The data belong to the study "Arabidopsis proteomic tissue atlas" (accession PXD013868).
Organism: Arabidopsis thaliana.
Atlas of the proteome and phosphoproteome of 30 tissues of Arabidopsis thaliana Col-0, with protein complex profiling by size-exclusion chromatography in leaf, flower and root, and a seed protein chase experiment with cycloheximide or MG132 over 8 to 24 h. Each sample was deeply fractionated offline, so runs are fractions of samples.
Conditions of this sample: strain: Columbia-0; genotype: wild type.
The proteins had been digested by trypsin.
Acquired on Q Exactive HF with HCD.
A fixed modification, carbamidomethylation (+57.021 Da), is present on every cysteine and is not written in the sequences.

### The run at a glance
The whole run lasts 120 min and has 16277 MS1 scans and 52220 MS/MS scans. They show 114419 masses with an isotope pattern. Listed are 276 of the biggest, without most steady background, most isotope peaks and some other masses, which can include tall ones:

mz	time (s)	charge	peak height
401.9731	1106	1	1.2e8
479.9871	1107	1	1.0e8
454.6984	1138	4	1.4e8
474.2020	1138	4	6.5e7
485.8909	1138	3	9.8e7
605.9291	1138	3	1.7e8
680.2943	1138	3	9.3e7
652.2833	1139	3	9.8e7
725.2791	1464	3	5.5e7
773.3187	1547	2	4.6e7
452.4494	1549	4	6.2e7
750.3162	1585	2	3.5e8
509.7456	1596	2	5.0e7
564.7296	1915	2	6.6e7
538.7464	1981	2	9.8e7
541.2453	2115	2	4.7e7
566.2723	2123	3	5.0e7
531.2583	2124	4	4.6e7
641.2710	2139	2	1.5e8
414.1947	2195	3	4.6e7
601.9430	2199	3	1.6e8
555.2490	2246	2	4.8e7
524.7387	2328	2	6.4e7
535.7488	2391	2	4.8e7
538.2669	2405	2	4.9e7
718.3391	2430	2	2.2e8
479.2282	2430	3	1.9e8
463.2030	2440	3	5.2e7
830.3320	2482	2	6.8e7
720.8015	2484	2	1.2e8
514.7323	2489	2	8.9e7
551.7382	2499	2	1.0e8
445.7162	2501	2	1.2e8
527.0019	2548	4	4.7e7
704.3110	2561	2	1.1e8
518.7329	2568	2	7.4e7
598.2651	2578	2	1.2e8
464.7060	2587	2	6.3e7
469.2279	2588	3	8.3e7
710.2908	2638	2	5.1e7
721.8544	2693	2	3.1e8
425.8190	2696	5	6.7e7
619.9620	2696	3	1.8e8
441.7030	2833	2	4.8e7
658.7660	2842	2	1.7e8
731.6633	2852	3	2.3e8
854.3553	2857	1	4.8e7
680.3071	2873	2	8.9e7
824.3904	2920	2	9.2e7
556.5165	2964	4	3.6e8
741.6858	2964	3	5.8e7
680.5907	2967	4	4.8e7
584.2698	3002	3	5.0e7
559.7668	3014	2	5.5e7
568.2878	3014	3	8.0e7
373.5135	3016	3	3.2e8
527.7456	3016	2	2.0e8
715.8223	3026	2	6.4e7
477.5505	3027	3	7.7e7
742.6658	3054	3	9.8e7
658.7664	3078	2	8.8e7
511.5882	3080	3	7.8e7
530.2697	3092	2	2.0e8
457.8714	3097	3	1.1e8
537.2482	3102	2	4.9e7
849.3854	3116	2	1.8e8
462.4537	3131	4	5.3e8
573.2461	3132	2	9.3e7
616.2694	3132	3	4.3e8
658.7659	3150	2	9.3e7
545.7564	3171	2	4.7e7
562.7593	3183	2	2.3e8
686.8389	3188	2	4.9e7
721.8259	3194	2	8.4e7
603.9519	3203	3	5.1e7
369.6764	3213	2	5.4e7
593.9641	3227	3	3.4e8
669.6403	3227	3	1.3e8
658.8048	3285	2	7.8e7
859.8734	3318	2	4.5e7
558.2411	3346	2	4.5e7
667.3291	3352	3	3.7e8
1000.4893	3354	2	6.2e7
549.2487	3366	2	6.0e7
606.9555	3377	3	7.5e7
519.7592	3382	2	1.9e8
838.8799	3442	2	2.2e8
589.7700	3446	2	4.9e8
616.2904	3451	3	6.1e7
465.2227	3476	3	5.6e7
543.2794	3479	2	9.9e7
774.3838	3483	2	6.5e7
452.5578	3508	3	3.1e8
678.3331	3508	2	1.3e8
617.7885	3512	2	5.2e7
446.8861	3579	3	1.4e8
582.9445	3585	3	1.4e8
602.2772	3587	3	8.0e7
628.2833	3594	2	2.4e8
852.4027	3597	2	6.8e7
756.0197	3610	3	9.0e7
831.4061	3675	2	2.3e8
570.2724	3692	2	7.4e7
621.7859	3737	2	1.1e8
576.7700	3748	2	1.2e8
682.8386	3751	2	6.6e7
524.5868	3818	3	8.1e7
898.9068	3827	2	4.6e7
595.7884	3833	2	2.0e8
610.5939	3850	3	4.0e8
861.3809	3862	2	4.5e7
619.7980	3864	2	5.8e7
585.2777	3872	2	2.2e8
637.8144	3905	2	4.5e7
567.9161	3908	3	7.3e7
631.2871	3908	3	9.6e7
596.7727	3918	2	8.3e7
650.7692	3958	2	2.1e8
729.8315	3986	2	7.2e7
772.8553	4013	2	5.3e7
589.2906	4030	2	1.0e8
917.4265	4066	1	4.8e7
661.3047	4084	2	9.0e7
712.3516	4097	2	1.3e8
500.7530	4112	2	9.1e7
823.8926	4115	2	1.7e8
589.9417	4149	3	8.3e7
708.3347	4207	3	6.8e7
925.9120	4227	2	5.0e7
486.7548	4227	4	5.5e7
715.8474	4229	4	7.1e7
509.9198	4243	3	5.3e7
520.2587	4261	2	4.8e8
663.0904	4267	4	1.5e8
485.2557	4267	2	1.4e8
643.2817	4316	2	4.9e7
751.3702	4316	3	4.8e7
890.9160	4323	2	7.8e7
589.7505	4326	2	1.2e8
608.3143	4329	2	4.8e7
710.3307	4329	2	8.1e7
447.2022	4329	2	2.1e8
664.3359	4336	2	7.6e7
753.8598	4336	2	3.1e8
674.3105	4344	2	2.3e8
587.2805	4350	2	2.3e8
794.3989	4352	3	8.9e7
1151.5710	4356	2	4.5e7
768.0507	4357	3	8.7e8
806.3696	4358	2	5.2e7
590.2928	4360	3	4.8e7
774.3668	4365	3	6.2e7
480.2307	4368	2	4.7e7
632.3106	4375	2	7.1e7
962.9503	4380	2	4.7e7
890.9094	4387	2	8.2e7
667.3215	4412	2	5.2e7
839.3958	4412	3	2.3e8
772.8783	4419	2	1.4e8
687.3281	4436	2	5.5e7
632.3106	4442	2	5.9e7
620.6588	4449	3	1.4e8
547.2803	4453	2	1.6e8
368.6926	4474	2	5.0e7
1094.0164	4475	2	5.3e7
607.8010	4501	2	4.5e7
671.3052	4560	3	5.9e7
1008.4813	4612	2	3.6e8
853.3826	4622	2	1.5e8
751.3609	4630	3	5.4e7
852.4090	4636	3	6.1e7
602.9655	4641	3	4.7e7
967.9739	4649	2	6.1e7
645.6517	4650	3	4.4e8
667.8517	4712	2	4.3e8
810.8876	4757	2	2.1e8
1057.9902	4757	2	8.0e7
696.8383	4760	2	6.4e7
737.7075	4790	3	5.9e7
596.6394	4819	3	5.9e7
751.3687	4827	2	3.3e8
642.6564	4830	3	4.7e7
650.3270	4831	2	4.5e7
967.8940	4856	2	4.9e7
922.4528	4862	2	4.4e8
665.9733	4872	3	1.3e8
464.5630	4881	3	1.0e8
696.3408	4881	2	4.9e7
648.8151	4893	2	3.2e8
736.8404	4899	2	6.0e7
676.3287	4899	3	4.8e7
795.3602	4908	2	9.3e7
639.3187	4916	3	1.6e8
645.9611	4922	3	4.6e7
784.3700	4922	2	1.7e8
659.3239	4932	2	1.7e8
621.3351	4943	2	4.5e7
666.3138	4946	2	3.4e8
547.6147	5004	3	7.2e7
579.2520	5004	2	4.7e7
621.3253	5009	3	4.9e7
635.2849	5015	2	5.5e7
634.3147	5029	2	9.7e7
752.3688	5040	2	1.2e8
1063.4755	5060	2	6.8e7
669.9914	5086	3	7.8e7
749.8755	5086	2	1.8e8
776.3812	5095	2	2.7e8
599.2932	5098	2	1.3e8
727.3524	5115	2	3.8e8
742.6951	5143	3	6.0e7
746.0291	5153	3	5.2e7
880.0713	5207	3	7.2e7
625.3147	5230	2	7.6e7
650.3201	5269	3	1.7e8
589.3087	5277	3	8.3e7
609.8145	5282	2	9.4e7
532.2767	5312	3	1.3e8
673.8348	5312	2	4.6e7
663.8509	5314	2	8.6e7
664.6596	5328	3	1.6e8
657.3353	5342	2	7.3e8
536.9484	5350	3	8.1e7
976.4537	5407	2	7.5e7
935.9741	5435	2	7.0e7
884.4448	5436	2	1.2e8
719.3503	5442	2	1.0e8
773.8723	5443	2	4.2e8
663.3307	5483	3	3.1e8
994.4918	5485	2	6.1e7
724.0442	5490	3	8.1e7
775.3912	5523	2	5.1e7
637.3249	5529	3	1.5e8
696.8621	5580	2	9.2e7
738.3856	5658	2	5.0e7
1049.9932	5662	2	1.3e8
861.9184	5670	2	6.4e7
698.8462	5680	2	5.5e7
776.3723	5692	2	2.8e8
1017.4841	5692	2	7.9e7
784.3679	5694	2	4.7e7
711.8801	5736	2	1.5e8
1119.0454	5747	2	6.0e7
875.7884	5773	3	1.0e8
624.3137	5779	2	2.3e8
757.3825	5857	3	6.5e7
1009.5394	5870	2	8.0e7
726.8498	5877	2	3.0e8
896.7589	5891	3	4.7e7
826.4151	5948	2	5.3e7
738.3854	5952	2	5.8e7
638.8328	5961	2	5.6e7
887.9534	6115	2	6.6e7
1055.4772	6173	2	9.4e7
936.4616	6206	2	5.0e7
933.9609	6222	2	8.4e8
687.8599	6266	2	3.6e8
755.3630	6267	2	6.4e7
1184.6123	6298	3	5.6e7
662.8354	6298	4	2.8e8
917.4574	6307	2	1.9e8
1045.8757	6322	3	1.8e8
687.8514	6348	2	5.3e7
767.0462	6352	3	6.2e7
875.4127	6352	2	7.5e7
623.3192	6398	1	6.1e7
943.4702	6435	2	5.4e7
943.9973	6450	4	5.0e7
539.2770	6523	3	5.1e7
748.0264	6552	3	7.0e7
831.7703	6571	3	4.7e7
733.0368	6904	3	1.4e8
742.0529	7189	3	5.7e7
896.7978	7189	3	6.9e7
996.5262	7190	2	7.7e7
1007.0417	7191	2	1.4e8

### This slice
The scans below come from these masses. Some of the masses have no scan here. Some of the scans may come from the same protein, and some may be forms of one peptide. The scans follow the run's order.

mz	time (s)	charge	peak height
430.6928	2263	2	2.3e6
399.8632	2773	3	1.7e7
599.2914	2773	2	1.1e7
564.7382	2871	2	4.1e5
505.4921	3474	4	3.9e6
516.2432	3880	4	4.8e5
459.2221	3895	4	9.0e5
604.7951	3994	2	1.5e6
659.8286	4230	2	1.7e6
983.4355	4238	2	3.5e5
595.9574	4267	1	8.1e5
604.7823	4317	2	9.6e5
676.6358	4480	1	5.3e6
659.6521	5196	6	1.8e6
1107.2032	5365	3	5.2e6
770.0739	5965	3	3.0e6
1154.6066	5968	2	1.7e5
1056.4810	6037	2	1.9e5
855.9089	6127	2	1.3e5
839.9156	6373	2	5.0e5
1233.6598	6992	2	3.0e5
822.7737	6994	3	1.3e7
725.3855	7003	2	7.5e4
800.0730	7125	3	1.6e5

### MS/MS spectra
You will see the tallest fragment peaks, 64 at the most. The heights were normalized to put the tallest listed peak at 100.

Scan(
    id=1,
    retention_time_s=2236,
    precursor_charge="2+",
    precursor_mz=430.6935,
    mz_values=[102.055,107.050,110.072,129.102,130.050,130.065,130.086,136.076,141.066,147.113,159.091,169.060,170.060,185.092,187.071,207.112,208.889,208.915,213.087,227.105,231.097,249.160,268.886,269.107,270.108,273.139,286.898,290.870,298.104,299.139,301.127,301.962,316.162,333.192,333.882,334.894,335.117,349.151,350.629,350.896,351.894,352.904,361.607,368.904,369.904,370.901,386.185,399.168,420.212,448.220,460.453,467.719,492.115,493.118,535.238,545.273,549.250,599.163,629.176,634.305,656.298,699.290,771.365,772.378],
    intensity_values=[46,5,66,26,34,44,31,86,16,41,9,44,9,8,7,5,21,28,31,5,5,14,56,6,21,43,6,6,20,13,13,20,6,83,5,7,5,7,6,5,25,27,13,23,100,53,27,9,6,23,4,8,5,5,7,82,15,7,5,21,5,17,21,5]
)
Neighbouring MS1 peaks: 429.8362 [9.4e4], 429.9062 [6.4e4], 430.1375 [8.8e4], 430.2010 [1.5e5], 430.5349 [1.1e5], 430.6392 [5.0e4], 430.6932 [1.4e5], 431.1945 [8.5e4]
Shortlist: {"EGEPDWK": "99%"}
Protein: Protein NETWORKED 2D (NET2D, F4IJK1)
Matched peaks: 147.11: y1, 333.19: y2, 448.22: y3, 545.27: y4, 273.14: y4^2+, 187.07: b2, 129.10: y1-H2O, 130.09: y1-NH3, 316.16: y2-NH3, 656.30: y5-H2O, 169.06: b2-H2O, 298.10: b3-H2O, 102.06: a1, 399.17: internal-PDW, 159.09: imm. W

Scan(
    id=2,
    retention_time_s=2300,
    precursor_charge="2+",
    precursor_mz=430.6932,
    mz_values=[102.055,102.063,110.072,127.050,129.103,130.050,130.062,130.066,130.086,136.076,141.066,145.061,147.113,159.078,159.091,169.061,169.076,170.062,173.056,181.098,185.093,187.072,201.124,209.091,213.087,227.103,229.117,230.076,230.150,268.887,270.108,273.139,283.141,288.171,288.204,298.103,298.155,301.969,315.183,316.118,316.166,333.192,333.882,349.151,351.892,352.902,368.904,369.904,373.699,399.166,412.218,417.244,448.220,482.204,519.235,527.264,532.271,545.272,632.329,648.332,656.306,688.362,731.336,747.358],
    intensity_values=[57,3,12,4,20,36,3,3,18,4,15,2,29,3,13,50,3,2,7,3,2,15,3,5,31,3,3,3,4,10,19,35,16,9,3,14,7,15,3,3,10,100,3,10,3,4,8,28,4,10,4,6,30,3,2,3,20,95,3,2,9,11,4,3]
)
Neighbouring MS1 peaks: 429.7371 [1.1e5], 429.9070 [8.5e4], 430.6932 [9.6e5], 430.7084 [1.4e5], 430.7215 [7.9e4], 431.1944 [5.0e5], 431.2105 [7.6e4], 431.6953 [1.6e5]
Same precursor as scan 1. The peaks in common include that scan's b2, y1, y2, y3, y4 and y4^2+.
Shortlist: {"EGEPDWK": "99%"}
Protein: Protein NETWORKED 2D (NET2D, F4IJK1)
Matched peaks: 147.11: y1, 333.19: y2, 448.22: y3, 545.27: y4, 273.14: y4^2+, 731.34: y6, 187.07: b2, 316.12: b3, 129.10: y1-H2O, 130.09: y1-NH3, 315.18: y2-H2O, 316.17: y2-NH3, 527.26: y4-H2O, 656.31: y5-H2O, 169.06: b2-H2O, 298.10: b3-H2O, 102.06: a1, 159.08: a2, 185.09: internal-PD-CO, 209.09: internal-EP-H2O, 213.09: internal-PD, 227.10: internal-EP, 399.17: internal-PDW, 159.09: imm. W

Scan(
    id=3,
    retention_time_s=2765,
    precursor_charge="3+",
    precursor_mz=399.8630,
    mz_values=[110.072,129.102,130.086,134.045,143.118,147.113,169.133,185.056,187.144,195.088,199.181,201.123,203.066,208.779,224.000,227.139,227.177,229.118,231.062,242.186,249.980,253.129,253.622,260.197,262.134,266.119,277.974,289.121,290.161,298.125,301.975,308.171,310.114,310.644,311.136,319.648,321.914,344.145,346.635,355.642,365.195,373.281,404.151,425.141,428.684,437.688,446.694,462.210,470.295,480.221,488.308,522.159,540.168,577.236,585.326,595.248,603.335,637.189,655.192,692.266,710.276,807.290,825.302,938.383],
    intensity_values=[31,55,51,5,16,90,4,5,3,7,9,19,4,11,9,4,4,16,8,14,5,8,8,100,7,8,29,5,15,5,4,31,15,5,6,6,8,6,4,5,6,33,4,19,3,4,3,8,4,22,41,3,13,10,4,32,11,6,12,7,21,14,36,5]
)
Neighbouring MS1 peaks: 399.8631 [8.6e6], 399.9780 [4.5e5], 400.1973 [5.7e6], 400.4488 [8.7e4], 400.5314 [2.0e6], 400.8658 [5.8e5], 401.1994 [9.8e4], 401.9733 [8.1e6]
Shortlist: {"GIHGDDDDILK": "99%"}
Protein: Calcium-transporting ATPase 10, plasma membrane-type (ACA10, Q9SZR1)
Matched peaks: 147.11: y1, 260.20: y2, 373.28: y3, 187.14: y3^2+, 488.31: y4, 603.34: y5, 308.17: b3, 365.20: b4, 480.22: b5, 595.25: b6, 298.13: b6^2+, 710.28: b7, 355.64: b7^2+, 825.30: b8, 938.38: b9, 129.10: y1-H2O, 130.09: y1-NH3, 242.19: y2-H2O, 470.30: y4-H2O, 585.33: y5-H2O, 290.16: b3-H2O, 462.21: b5-H2O, 577.24: b6-H2O, 289.12: b6-H2O^2+, 692.27: b7-H2O, 346.64: b7-H2O^2+, 807.29: b8-H2O, 404.15: b8-H2O^2+, 143.12: a2, 195.09: internal-HG, 199.18: internal-IL-CO, 201.12: internal-DI-CO, 203.07: internal-DD-CO, 227.18: internal-IL, 229.12: internal-DI, 231.06: internal-DD, 310.11: internal-HGD, 344.15: internal-DDI, 425.14: internal-HGDD, 110.07: imm. H

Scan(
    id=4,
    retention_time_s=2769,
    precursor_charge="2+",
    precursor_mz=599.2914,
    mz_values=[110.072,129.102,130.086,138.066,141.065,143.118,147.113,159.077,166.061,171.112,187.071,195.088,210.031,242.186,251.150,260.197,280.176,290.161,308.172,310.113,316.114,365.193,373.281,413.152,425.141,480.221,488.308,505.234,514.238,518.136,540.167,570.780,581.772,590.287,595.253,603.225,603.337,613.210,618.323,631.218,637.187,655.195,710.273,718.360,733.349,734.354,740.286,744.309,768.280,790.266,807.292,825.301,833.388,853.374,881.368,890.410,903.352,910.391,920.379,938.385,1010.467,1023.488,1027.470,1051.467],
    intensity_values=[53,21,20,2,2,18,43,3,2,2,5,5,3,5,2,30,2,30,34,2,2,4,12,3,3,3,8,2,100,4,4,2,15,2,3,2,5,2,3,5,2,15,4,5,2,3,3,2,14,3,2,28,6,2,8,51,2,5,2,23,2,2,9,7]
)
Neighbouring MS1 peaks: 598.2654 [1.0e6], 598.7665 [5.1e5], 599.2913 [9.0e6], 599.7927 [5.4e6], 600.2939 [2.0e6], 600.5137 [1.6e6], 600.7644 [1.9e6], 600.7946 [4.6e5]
Same neutral mass as scan 3, in a different charge state and at about the same time. Shared peaks include scan 3's b7, b8, b9, y1, y2, y3, y4 and y5.
Shortlist: {"GIHGDDDDILK": "99%"}
Protein: Calcium-transporting ATPase 10, plasma membrane-type (ACA10, Q9SZR1)
Matched peaks: 147.11: y1, 260.20: y2, 373.28: y3, 488.31: y4, 603.34: y5, 718.36: y6, 833.39: y7, 890.41: y8, 1027.47: y9, 514.24: y9^2+, 570.78: y10^2+, 171.11: b2, 308.17: b3, 365.19: b4, 480.22: b5, 595.25: b6, 710.27: b7, 825.30: b8, 413.15: b8^2+, 938.39: b9, 1051.47: b10, 129.10: y1-H2O, 130.09: y1-NH3, 242.19: y2-H2O, 505.23: y9-H2O^2+, 290.16: b3-H2O, 807.29: b8-H2O, 920.38: b9-H2O, 143.12: a2, 280.18: a3, 910.39: a9, 590.29: precursor-H2O^2+, 195.09: internal-HG, 251.15: internal-IH, 310.11: internal-HGD, 425.14: internal-HGDD, 110.07: imm. H

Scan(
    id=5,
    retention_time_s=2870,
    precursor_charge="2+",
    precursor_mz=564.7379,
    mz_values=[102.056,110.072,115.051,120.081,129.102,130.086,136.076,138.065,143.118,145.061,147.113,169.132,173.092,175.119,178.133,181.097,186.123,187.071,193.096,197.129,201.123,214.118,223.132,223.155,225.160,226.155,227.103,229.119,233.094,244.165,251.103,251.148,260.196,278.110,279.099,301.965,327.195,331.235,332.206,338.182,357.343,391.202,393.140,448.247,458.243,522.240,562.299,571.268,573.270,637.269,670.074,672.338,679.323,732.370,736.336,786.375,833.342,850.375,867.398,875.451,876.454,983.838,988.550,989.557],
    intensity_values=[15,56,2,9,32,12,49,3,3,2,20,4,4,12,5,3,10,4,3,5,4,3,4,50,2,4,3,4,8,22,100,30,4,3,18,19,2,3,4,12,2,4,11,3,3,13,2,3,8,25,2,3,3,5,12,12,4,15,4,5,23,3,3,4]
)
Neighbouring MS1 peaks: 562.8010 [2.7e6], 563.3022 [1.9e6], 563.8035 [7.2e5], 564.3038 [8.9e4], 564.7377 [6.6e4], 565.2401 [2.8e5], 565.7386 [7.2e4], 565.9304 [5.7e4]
Shortlist: {"DYNVDMM(ox)PK": "90%", "DYNVDM(ox)MPK": "10%"}
Localization is not certain.
Protein: Guanosine nucleotide diphosphate dissociation inhibitor 1 (GDI1, Q96254) (or a close relative)
Matched peaks, taking the likeliest candidate: 147.11: y1, 244.17: y2, 391.20: y3, 522.24: y4, 637.27: y5, 736.34: y6, 850.38: y7, 279.10: b2, 393.14: b3, 129.10: y1-H2O, 130.09: y1-NH3, 226.16: y2-H2O, 458.24: y4-CH4SO, 573.27: y5-CH4SO, 672.34: y6-CH4SO, 251.10: a2, 186.12: internal-NV-CO, 214.12: internal-NV, 136.08: imm. Y

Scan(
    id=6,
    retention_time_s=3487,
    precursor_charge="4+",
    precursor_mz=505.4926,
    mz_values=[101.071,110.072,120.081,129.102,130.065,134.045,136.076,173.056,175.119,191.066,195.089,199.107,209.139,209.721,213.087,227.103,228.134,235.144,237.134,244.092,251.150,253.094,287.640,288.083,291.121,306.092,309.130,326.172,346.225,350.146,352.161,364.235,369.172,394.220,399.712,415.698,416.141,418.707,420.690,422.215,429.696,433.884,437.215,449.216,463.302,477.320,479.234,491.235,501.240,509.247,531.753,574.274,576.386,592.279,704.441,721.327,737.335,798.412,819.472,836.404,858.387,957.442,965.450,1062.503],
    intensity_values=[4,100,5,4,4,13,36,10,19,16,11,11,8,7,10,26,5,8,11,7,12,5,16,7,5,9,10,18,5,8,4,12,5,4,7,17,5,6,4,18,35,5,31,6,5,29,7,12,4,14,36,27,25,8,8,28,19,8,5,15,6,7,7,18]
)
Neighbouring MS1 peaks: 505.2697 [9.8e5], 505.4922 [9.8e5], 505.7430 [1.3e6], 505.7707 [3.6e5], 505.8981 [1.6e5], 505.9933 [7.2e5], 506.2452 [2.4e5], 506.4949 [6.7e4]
Shortlist: {"HGNLSPDHVPEVYHFDR": "99%"}
Protein: Methylthioribose kinase (MTK, Q9C6D2)
Matched peaks: 175.12: y1, 437.22: y3, 574.27: y4, 287.64: y4^2+, 737.34: y5, 369.17: y5^2+, 836.40: y6, 418.71: y6^2+, 965.45: y7, 1062.50: y8, 531.75: y8^2+, 195.09: b2, 309.13: b3, 422.22: b4, 509.25: b5, 721.33: b7, 858.39: b8, 429.70: b8^2+, 479.23: b9^2+, 592.28: b11^2+, 291.12: b3-H2O, 491.24: b5-H2O, 352.16: b7-H2O^2+, 420.69: b8-H2O^2+, 394.22: a4, 501.24: precursor-NH3^4+, 199.11: internal-PE-CO, 209.14: internal-HV-CO, 213.09: internal-PD, 227.10: internal-PE, 228.13: internal-NL, 237.13: internal-HV, 253.09: internal-DH, 326.17: internal-VPE, 350.15: internal-PDH, 449.22: internal-PDHV, 110.07: imm. H, 120.08: imm. F, 136.08: imm. Y

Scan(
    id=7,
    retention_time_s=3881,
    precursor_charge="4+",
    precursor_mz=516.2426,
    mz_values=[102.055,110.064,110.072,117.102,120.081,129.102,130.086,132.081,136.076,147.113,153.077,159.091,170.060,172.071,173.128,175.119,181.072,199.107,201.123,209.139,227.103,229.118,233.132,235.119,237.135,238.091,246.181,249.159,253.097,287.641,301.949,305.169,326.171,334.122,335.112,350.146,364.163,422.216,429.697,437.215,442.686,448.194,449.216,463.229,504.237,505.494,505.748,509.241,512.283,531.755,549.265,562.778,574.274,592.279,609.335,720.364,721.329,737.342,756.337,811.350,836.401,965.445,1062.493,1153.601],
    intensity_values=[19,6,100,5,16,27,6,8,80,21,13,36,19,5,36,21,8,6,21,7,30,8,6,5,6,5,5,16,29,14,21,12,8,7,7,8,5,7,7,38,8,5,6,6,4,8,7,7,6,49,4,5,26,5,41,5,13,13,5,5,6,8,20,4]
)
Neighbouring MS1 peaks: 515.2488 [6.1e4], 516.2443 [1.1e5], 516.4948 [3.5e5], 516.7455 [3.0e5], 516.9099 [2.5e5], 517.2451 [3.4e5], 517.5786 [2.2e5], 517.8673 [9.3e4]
Against scan 6, this peptide measures about 43.00 Da heavier. Recurring here: that scan's y3, y4, y4^2+, y5, y6, y7, y8 and y8^2+. Shifted by that mass: scan 6's b2 to 238.09.
Shortlist: {"(carb)-HGNLSPDHVPEVYHFDR": "75%"}
Protein: Methylthioribose kinase (MTK, Q9C6D2), if the peptide is right
Matched peaks: 175.12: y1, 437.22: y3, 574.27: y4, 287.64: y4^2+, 737.34: y5, 836.40: y6, 965.45: y7, 1062.49: y8, 531.76: y8^2+, 504.24: y12^3+, 181.07: b1, 238.09: b2, 549.27: b10^2+, 334.12: b3-H2O, 335.11: b3-NH3, 448.19: b4-NH3, 442.69: b8-NH3^2+, 153.08: a1, 172.07: internal-GN, 173.13: internal-LS-CO, 199.11: internal-PE-CO, 201.12: internal-LS, 209.14: internal-HV-CO, 227.10: internal-PE, 229.12: internal-EV, 237.14: internal-HV, 326.17: internal-VPE, 350.15: internal-PDH, 449.22: internal-PDHV, 463.23: internal-HVPE, 102.06: imm. E, 110.07: imm. H, 120.08: imm. F, 136.08: imm. Y

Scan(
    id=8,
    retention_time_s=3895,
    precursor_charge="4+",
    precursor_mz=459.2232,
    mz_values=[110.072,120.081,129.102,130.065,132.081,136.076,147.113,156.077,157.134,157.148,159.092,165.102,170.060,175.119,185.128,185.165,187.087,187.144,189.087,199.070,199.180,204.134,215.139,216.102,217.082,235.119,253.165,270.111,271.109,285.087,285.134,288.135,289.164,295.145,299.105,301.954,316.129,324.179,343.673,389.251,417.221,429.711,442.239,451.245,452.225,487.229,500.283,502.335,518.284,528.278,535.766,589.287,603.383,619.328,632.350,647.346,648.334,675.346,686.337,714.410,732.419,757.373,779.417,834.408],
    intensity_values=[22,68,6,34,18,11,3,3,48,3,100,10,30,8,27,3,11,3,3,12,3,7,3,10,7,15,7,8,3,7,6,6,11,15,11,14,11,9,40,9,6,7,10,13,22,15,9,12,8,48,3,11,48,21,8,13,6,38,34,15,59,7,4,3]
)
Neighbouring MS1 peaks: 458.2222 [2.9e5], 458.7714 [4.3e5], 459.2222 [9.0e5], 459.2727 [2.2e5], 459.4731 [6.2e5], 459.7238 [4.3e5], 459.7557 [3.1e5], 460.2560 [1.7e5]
Shortlist: {"LREEFWDTAPHYGGR": "99%"}
Protein: hypothetical protein (At1g53400, A0A178W898)
Matched peaks: 175.12: y1, 289.16: y3, 452.23: y4, 589.29: y5, 295.15: y5^2+, 686.34: y6, 343.67: y6^2+, 757.37: y7, 429.71: y8^2+, 487.23: y9^2+, 528.28: b4, 675.35: b5, 253.17: b2-NH3, 500.28: a4, 189.09: internal-DT-CO, 199.07: internal-DT-H2O, 217.08: internal-DT, 235.12: internal-PH, 110.07: imm. H, 120.08: imm. F, 136.08: imm. Y, 159.09: imm. W

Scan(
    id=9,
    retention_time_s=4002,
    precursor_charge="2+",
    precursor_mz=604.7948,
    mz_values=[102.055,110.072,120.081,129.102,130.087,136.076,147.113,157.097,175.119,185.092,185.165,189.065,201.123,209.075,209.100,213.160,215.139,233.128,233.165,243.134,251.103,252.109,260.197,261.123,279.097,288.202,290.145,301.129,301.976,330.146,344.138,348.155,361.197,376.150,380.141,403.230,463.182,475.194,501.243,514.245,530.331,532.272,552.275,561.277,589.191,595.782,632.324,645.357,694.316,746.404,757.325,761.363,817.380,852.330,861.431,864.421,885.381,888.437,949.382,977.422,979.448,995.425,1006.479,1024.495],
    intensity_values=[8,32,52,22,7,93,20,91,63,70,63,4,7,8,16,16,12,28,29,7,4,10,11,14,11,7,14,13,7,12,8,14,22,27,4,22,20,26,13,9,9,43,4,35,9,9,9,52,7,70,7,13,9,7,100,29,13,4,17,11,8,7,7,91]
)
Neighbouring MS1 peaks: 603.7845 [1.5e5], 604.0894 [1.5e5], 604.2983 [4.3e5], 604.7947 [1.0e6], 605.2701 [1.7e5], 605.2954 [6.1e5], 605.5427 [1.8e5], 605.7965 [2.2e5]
Shortlist: {"SPYDTLELDR": "99%"}
Protein: hypothetical protein (AT9943_LOCUS5784, A0A7G2E9P9)
Matched peaks: 175.12: y1, 290.15: y2, 403.23: y3, 532.27: y4, 645.36: y5, 746.40: y6, 861.43: y7, 1024.50: y8, 561.28: y9^2+, 185.09: b2, 348.16: b3, 463.18: b4, 1006.48: y8-H2O, 552.28: y9-H2O^2+, 330.15: b3-H2O, 157.10: a2, 595.78: precursor-H2O^2+, 215.14: internal-TL, 233.13: internal-PY-CO, 243.13: internal-LE, 251.10: internal-YD-CO, 261.12: internal-PY, 279.10: internal-YD, 376.15: internal-PYD, 102.06: imm. E, 136.08: imm. Y

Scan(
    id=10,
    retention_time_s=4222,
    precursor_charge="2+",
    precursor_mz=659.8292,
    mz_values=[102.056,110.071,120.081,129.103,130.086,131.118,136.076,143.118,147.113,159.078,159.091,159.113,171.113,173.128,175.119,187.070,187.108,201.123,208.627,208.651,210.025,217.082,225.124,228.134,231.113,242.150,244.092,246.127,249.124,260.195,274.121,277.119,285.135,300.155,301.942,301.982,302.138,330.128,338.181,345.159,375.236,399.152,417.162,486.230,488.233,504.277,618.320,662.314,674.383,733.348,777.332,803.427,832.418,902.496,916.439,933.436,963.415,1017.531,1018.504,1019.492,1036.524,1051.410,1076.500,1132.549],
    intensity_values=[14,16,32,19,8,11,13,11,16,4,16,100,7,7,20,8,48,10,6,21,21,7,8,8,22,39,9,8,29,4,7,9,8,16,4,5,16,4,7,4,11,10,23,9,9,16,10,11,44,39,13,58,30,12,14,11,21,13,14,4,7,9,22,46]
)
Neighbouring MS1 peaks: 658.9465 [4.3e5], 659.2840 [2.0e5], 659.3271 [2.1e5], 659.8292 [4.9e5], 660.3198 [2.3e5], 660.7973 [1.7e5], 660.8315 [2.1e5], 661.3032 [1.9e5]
Shortlist: {"SVDDVEGIESLR": "99%"}
Protein: Poly [ADP-ribose] polymerase 1 (PARP1, Q9ZP54)
Matched peaks: 175.12: y1, 375.24: y3, 504.28: y4, 674.38: y6, 803.43: y7, 902.50: y8, 1017.53: y9, 1132.55: y10, 187.11: b2, 302.14: b3, 417.16: b4, 399.15: b4-H2O, 159.11: a2, 300.16: internal-EGI, 330.13: internal-VDD, 102.06: imm. E

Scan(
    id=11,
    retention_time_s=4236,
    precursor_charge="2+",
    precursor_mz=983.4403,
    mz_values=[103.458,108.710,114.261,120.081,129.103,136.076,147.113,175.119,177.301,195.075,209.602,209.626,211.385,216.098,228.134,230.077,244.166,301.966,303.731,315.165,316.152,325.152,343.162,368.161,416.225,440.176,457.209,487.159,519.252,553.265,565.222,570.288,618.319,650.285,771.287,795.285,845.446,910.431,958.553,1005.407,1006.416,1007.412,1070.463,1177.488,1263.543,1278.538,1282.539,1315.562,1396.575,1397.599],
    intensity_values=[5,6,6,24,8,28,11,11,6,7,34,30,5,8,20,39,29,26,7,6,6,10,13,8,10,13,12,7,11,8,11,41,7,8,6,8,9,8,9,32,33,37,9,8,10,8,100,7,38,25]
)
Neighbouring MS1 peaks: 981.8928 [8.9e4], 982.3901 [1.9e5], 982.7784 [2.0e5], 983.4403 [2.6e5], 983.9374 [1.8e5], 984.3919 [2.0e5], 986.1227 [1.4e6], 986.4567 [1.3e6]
Shortlist: {"NN(deam)LNLNPDCYEVSQER": "75%", "N(deam)NLNLNPDCYEVSQER": "25%"}
Localization is not certain.
Protein: FAM63A-like protein (DUF544) (At4g11860, Q8LE63)
Matched peaks, taking the likeliest candidate: 175.12: y1, 519.25: y4, 618.32: y5, 910.43: y7, 1070.46: y8, 1282.54: y10, 1396.58: y11, 230.08: b2, 343.16: b3, 457.21: b4, 570.29: b5, 325.15: b3-H2O, 440.18: b4-NH3, 553.27: b5-NH3, 315.17: a3, 216.10: internal-SQ, 228.13: internal-LN, 316.15: internal-EVS, 487.16: internal-NPDC, 136.08: imm. Y

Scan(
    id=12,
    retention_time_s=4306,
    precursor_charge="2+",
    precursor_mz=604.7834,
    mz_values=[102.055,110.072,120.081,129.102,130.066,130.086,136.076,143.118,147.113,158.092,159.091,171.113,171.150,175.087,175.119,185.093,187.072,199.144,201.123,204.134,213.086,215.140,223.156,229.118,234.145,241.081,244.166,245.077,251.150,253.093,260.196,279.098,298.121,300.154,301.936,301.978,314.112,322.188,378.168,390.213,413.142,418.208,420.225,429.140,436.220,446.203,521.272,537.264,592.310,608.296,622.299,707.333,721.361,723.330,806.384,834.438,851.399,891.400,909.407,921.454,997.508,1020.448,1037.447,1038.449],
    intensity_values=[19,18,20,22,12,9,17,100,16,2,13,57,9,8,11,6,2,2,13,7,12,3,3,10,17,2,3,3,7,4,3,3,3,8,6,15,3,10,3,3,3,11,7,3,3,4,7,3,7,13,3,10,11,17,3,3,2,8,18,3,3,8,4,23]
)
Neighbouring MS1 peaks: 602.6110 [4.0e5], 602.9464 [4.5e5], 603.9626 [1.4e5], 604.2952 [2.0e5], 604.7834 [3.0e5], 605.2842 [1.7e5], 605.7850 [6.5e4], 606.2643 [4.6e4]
Shortlist: {"AVEW(ox)DATWSK": "50%", "AVEWDATW(ox)SK": "25%"}
Localization is not certain.
Protein: Asparagine synthetase [glutamine-hydrolyzing] 2 (ASN2, Q9LV77), if the peptide is right
Matched peaks, taking the likeliest candidate: 147.11: y1, 234.15: y2, 420.23: y3, 521.27: y4, 592.31: y5, 707.33: y6, 909.41: y7, 1038.45: y8, 171.11: b2, 300.15: b3, 129.10: y1-H2O, 130.09: y1-NH3, 891.40: y7-H2O, 446.20: y7-H2O^2+, 1020.45: y8-H2O, 143.12: a2, 187.07: internal-DA, 201.12: internal-VE-CO, 229.12: internal-VE, 102.06: imm. E, 159.09: imm. W

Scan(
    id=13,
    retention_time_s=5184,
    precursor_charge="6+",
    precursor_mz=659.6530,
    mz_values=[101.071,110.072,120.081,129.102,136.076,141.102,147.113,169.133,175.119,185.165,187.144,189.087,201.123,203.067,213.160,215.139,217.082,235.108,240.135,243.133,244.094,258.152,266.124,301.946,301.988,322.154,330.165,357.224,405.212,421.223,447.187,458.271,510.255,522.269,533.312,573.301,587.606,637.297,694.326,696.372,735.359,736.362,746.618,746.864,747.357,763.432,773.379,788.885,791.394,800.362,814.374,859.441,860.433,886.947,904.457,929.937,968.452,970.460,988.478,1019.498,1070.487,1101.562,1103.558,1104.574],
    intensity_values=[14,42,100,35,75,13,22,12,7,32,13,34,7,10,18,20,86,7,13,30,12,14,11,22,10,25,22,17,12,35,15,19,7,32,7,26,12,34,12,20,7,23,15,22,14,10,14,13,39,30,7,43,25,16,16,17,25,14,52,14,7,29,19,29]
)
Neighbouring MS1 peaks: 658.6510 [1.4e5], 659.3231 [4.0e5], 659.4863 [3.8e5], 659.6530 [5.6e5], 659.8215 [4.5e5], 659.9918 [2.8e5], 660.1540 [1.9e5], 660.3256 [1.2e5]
Shortlist: {"FGLKEDTIDFIGHAVALHCNDNHLHQPAYDTVM(ox)R picked at isotope +2": "80%"}
Protein: Guanosine nucleotide diphosphate dissociation inhibitor 1 (GDI1, Q96254), if the peptide is right
Matched peaks: 175.12: y1, 322.15: y2, 421.22: y3, 522.27: y4, 637.30: y5, 800.36: y6, 968.45: y8, 791.39: b7, 1019.50: b9, 510.26: b9^2+, 357.22: y3-CH4SO, 458.27: y4-CH4SO, 573.30: y5-CH4SO, 736.36: y6-CH4SO, 904.46: y8-CH4SO, 773.38: b7-H2O, 988.48: precursor^4+, 266.12: internal-GHA, 330.17: internal-DTI, 447.19: internal-PAYD, 101.07: imm. Q, 110.07: imm. H, 120.08: imm. F, 136.08: imm. Y

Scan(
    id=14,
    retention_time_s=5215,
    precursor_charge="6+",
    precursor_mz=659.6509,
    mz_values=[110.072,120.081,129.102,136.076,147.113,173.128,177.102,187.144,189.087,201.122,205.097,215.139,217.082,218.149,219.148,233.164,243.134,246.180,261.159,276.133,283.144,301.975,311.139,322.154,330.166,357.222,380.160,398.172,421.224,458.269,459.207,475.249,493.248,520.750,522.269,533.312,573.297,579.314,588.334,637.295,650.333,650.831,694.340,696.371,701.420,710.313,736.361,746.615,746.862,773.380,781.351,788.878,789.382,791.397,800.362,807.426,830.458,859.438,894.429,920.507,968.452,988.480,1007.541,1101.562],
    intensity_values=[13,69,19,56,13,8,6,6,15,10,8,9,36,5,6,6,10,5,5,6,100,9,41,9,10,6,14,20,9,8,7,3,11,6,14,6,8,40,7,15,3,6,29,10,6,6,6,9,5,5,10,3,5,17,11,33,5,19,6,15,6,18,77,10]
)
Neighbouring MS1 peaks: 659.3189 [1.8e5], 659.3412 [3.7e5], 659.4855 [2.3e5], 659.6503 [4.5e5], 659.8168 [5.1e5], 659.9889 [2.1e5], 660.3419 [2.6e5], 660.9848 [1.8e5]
Shortlist: {"FGLKEDTIDFIGHAVALHCNDNHLHQPAYDTVM(ox)R picked at isotope +2": "30%", "FGLKEDTIDFIGHAVALHCNDN(deam)HLHQPAYDTVM(ox)R picked at isotope +1": "15%", "FGLKEDTIDFIGHAVALHCN(deam)DNHLHQPAYDTVM(ox)R picked at isotope +1": "10%"}
The 1 Da shift has two readings: isotope or deamidation.
Protein: Guanosine nucleotide diphosphate dissociation inhibitor 1 (GDI1, Q96254), if the peptide is right
Matched peaks, taking the likeliest candidate: 322.15: y2, 421.22: y3, 522.27: y4, 637.30: y5, 800.36: y6, 968.45: y8, 205.10: b2, 791.40: b7, 357.22: y3-CH4SO, 458.27: y4-CH4SO, 573.30: y5-CH4SO, 736.36: y6-CH4SO, 773.38: b7-H2O, 177.10: a2, 988.48: precursor^4+, 330.17: internal-DTI, 459.21: internal-EDTI, 110.07: imm. H, 120.08: imm. F, 136.08: imm. Y

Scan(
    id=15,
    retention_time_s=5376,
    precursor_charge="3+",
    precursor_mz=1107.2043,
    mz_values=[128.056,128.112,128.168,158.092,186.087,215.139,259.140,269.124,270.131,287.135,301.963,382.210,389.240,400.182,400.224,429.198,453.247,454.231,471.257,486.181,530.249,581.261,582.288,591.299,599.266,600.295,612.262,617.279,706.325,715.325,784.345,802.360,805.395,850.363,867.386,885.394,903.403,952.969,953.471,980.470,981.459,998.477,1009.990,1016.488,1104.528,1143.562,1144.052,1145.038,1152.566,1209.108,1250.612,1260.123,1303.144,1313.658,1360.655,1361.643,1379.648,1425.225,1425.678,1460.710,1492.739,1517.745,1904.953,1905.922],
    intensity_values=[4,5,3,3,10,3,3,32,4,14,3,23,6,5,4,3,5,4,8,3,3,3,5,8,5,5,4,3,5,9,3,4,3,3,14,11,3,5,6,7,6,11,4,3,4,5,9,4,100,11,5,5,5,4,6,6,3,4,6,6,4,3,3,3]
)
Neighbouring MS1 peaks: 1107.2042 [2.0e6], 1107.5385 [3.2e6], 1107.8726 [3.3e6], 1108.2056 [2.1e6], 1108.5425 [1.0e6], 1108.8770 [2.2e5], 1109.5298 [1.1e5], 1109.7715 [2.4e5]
Shortlist: {"NATIAEDSTIPSTNPDTVLESTEKVDSDLEK": "99%"}
Protein: Protein NETWORKED 2D (NET2D, F4IJK1)
Matched peaks: 389.24: y3, 591.30: y5, 706.33: y6, 805.40: y7, 582.29: y10^2+, 1250.61: y11, 1379.65: y12, 1492.74: y13, 1904.95: y17, 952.97: y17^2+, 1009.99: y18^2+, 1152.57: y21^2+, 1209.11: y22^2+, 1303.14: y24^2+, 1360.66: y25^2+, 1460.71: y27^2+, 186.09: b2, 287.14: b3, 400.22: b4, 471.26: b5, 600.30: b6, 715.33: b7, 802.36: b8, 903.40: b9, 1016.49: b10, 1361.64: y12-H2O, 1143.56: y21-H2O^2+, 1144.05: y21-NH3^2+, 269.12: b3-H2O, 382.21: b4-H2O, 453.25: b5-H2O, 454.23: b5-NH3, 784.35: b8-H2O, 885.39: b9-H2O, 998.48: b10-H2O, 158.09: a2, 259.14: a3, 215.14: internal-TI, 400.18: internal-PSTN, 429.20: internal-IAED, 612.26: internal-PSTNPD, 953.47: y17^2+ isotope

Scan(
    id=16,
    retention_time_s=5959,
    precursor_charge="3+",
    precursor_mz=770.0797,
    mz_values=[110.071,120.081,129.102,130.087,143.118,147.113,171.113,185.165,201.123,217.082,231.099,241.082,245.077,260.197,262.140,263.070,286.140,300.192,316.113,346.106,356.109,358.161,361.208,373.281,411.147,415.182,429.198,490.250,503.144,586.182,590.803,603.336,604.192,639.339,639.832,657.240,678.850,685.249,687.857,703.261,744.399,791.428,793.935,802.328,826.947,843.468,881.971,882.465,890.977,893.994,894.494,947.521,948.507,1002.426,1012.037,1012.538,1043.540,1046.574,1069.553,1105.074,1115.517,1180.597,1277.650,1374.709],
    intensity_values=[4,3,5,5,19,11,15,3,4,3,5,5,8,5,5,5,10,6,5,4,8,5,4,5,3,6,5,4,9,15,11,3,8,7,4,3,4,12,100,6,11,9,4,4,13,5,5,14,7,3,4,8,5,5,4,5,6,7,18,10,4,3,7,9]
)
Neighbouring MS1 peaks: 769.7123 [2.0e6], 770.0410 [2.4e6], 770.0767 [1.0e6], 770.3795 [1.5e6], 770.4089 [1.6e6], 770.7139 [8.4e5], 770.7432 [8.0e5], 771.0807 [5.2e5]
Shortlist: {"VADELQAGLDHITTLQLEVDK": "90%"}
Protein: Protein NETWORKED 2D (NET2D, F4IJK1)
Matched peaks: 147.11: y1, 262.14: y2, 361.21: y3, 490.25: y4, 603.34: y5, 1046.57: y9, 791.43: y14^2+, 826.95: y15^2+, 890.98: y16^2+, 947.52: y17^2+, 1012.04: y18^2+, 1069.55: y19^2+, 1105.07: y20^2+, 171.11: b2, 286.14: b3, 415.18: b4, 129.10: y1-H2O, 130.09: y1-NH3, 881.97: y16-H2O^2+, 882.47: y16-NH3^2+, 143.12: a2, 316.11: internal-ADE, 358.16: internal-DEL, 429.20: internal-ADEL, 110.07: imm. H, 1012.54: y18^2+ isotope

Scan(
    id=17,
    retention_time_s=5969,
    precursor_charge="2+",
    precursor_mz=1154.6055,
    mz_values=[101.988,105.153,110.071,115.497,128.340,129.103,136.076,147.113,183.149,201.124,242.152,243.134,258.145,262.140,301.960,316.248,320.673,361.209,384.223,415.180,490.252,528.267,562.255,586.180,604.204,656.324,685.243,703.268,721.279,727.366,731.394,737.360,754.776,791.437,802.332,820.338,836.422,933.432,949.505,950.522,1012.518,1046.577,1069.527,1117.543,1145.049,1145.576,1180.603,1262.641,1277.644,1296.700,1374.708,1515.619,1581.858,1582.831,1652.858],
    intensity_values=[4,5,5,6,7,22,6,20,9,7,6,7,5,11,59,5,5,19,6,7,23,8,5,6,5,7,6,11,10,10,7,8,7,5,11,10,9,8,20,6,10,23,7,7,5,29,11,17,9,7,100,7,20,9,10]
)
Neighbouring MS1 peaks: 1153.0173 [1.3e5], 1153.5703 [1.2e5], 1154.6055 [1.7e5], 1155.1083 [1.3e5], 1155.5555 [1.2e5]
The same neutral mass as scan 16, at another charge and at about the same time. Shared peaks include that scan's b4, y1, y2, y3, y4, y9 and y14^2+.
Shortlist: {"VADELQAGLDHITTLQLEVDK": "99%"}
Protein: Protein NETWORKED 2D (NET2D, F4IJK1)
Matched peaks: 147.11: y1, 262.14: y2, 361.21: y3, 490.25: y4, 731.39: y6, 1046.58: y9, 1296.70: y11, 1581.86: y14, 791.44: y14^2+, 415.18: b4, 528.27: b5, 656.32: b6, 727.37: b7, 1262.64: b12, 129.10: y1-H2O, 258.15: a3, 242.15: internal-AGL, 110.07: imm. H

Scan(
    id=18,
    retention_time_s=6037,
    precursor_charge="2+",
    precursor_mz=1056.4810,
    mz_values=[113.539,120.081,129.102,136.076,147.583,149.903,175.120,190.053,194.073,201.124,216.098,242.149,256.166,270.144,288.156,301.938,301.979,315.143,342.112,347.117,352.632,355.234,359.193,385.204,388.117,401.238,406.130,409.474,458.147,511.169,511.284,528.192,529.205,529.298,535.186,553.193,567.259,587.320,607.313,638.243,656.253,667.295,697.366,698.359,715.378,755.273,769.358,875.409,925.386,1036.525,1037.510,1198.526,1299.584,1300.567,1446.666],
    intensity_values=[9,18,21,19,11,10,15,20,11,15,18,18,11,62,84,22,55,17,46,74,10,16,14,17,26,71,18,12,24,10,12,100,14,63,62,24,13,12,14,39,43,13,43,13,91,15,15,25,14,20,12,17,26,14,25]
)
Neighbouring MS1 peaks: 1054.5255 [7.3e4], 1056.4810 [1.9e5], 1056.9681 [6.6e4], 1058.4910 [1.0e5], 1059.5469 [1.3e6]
Shortlist: none found

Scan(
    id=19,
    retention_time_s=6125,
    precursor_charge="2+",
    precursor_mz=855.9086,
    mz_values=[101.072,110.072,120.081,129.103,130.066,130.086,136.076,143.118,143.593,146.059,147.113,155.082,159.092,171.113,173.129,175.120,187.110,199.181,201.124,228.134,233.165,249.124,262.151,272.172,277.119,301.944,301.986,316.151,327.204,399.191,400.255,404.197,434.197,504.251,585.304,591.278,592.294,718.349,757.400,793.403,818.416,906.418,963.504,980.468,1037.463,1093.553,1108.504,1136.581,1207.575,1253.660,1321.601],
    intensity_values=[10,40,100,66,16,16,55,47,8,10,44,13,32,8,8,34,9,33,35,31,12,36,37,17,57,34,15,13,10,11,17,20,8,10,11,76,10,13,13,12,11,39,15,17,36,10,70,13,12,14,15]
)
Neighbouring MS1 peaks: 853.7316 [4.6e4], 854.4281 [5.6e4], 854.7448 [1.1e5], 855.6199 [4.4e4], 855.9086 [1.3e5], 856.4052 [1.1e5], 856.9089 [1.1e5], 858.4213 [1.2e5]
Shortlist: {"EFLNVAMSIDPEW(diox)K": "55%", "EFINVAMSIDPEW(diox)K": "30%"}
Mass alone cannot separate the I and L versions.
Protein: Asparagine synthetase [glutamine-hydrolyzing] 2 (ASN2, Q9LV77) (or a close relative)
Matched peaks, taking the likeliest candidate: 147.11: y1, 591.28: y4, 906.42: y7, 1037.46: y8, 1108.50: y9, 1207.58: y10, 1321.60: y11, 277.12: b2, 504.25: b4, 129.10: y1-H2O, 130.09: y1-NH3, 585.30: b5-H2O, 249.12: a2, 143.12: internal-VA-CO, 171.11: internal-VA, 173.13: internal-SI-CO, 201.12: internal-SI, 228.13: internal-LN, 316.15: internal-SID, 327.20: internal-LNV, 120.08: imm. F, 159.09: imm. W

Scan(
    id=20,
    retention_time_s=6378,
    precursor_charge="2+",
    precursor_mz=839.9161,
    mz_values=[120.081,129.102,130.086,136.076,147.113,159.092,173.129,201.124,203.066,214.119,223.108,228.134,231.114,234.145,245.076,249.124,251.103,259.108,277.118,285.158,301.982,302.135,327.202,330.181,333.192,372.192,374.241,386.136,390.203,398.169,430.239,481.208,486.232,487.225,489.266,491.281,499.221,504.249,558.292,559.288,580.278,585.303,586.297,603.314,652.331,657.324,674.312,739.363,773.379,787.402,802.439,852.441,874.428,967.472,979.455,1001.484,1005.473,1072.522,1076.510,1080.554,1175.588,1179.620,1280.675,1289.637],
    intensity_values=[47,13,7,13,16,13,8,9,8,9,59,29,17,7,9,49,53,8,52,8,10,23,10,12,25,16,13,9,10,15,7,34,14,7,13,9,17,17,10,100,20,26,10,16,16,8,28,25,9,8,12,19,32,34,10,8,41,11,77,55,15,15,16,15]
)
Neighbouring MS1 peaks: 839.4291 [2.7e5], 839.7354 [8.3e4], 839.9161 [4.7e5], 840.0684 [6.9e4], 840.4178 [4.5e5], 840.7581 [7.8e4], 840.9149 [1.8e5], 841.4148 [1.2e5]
Shortlist: {"EFLNVAMSIDPEWK": "55%", "EFINVAMSIDPEWK": "35%"}
Mass alone cannot separate the I and L versions.
Protein: Asparagine synthetase [glutamine-hydrolyzing] 2 (ASN2, Q9LV77) (or a close relative)
Matched peaks, taking the likeliest candidate: 147.11: y1, 333.19: y2, 559.29: y4, 674.31: y5, 787.40: y6, 874.43: y7, 1005.47: y8, 1076.51: y9, 1175.59: y10, 1289.64: y11, 277.12: b2, 390.20: b3, 504.25: b4, 603.31: b5, 129.10: y1-H2O, 130.09: y1-NH3, 259.11: b2-H2O, 372.19: b3-H2O, 486.23: b4-H2O, 487.23: b4-NH3, 585.30: b5-H2O, 586.30: b5-NH3, 657.32: b6-NH3, 249.12: a2, 173.13: internal-SI-CO, 201.12: internal-SI, 214.12: internal-NV, 228.13: internal-LN, 285.16: internal-NVA, 327.20: internal-LNV, 120.08: imm. F, 159.09: imm. W

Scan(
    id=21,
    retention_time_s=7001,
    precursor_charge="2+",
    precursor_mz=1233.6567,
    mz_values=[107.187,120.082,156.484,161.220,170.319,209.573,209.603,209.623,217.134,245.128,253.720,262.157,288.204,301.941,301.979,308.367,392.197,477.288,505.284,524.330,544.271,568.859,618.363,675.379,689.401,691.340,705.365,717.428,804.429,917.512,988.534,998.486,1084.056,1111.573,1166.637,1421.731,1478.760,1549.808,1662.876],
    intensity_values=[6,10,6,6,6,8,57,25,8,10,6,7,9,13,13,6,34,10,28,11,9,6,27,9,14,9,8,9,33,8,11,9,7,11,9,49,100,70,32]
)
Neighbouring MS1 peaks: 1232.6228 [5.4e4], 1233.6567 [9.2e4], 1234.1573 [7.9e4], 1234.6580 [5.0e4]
Shortlist: {"VAEPFFLLAGPNVIESEEHVLR": "90%"}
Protein: 2-dehydro-3-deoxyphosphooctonate aldolase 2 (KDSA2, Q6NQL4)
Matched peaks: 288.20: y2, 524.33: y4, 998.49: y8, 1111.57: y9, 1421.73: y12, 1478.76: y13, 1549.81: y14, 1662.88: y15, 544.27: b5, 691.34: b6, 804.43: b7, 917.51: b8, 988.53: b9, 217.13: internal-PF-CO, 245.13: internal-PF, 392.20: internal-PFF, 505.28: internal-PFFL, 618.36: internal-PFFLL, 689.40: internal-PFFLLA, 120.08: imm. F

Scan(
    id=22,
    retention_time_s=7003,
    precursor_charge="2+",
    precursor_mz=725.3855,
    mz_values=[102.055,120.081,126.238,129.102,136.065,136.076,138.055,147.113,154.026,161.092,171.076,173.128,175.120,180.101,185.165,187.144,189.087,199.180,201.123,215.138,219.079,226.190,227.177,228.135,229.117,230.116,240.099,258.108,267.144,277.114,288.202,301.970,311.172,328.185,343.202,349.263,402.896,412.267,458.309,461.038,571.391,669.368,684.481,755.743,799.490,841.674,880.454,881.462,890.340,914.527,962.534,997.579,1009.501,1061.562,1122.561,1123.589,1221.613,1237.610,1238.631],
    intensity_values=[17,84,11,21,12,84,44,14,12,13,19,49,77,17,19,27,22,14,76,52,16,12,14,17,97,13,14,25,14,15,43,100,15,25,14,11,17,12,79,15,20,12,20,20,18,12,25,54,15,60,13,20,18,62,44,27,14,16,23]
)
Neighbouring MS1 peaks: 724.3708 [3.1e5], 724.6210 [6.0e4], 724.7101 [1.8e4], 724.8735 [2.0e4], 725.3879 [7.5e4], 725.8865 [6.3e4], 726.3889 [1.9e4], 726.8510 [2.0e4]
Shortlist: {"TSSLM(ox)DDLLGLLR": "99%"}
Protein: Protein C2-DOMAIN ABA-RELATED 4 (CAR4, Q9LVH4)
Matched peaks: 175.12: y1, 288.20: y2, 458.31: y4, 571.39: y5, 684.48: y6, 914.53: y8, 1061.56: y9, 189.09: b2, 171.08: b2-H2O, 258.11: b3-H2O, 161.09: a2

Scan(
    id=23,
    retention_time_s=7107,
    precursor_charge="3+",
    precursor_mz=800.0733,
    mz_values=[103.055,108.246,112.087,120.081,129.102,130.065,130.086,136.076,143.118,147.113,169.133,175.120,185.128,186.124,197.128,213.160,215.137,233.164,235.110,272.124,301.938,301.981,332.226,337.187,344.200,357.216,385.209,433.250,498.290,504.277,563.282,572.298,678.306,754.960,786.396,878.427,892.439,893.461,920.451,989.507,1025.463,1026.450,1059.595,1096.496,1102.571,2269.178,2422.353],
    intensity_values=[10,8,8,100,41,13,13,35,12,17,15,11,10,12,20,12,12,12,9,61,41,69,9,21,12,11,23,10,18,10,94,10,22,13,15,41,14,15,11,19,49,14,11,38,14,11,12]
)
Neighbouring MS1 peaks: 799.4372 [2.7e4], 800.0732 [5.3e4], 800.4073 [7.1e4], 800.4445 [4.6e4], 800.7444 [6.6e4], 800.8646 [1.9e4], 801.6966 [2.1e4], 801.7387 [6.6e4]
Shortlist: {"VPFLDKEFLNVAM(ox)SIDPEW(kyn)K": "55%", "VPFLDKEFINVAM(ox)SIDPEW(kyn)K": "35%"}
Mass alone cannot separate the I and L versions.
Protein: Asparagine synthetase [glutamine-hydrolyzing] 2 (ASN2, Q9LV77) (or a close relative)
Matched peaks, taking the likeliest candidate: 147.11: y1, 337.19: y2, 563.28: y4, 678.31: y5, 878.43: y7, 1025.46: y8, 1096.50: y9, 197.13: b2, 344.20: b3, 129.10: y1-H2O, 130.09: y1-NH3, 169.13: a2, 357.22: internal-LDK, 120.08: imm. F

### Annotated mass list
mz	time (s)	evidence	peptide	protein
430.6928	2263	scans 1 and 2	EGEPDWK	NET2D
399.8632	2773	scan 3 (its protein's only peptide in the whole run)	GIHGDDDDILK	ACA10 (rests on one peptide)
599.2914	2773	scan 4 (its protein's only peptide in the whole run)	GIHGDDDDILK	ACA10 (rests on one peptide)
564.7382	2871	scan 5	DYNVDMM(ox)PK (site uncertain)	GDI1 (or a close relative)
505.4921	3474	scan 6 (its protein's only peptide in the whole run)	HGNLSPDHVPEVYHFDR	MTK (rests on one peptide)
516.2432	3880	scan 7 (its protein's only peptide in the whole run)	(carb)-HGNLSPDHVPEVYHFDR (uncertain)	MTK, if the peptide is right (rests on one peptide)
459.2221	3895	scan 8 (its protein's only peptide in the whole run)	LREEFWDTAPHYGGR	hypothetical protein (A0A178W898) (rests on one peptide)
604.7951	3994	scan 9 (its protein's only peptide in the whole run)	SPYDTLELDR	hypothetical protein (A0A7G2E9P9) (rests on one peptide)
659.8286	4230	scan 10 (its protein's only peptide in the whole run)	SVDDVEGIESLR	PARP1 (rests on one peptide)
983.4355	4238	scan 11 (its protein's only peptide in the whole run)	NN(deam)LNLNPDCYEVSQER (site uncertain)	FAM63A-like protein (DUF544) (Q8LE63) (rests on one peptide)
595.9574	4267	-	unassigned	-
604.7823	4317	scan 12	AVEW(ox)DATWSK (only a guess)	ASN2, if the peptide is right
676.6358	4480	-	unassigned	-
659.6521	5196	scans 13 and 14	FGLKEDTIDFIGHAVALHCNDNHLHQPAYDTVM(ox)R picked at isotope +2 (uncertain)	GDI1, if the peptide is right
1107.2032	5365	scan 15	NATIAEDSTIPSTNPDTVLESTEKVDSDLEK	NET2D
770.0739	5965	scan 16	VADELQAGLDHITTLQLEVDK	NET2D
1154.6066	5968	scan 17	VADELQAGLDHITTLQLEVDK	NET2D
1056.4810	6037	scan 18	unassigned	-
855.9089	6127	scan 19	EFLNVAMSIDPEW(diox)K (I or L uncertain)	ASN2 (or a close relative)
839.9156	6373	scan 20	EFLNVAMSIDPEWK (I or L uncertain)	ASN2 (or a close relative)
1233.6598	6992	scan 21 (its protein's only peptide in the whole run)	VAEPFFLLAGPNVIESEEHVLR	KDSA2 (rests on one peptide)
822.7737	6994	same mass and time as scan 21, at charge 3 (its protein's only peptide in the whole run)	VAEPFFLLAGPNVIESEEHVLR	KDSA2 (rests on one peptide)
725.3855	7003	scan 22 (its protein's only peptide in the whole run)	TSSLM(ox)DDLLGLLR	CAR4 (rests on one peptide)
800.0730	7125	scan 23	VPFLDKEFLNVAM(ox)SIDPEW(kyn)K (I or L uncertain)	ASN2 (or a close relative)

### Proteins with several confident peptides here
- Scans 1, 2, 15, 16 and 17: 3 peptides of Protein NETWORKED 2D (NET2D, F4IJK1). These scans cover residues 517-547, 616-622 and 862-882 of its 947 residues.
- Scans 19, 20 and 23: 2 peptides of Asparagine synthetase [glutamine-hydrolyzing] 2 (ASN2, Q9LV77). These scans cover residues 396-415 of its 578 residues. Each could also come from a close relative. Scan 12 may belong here too.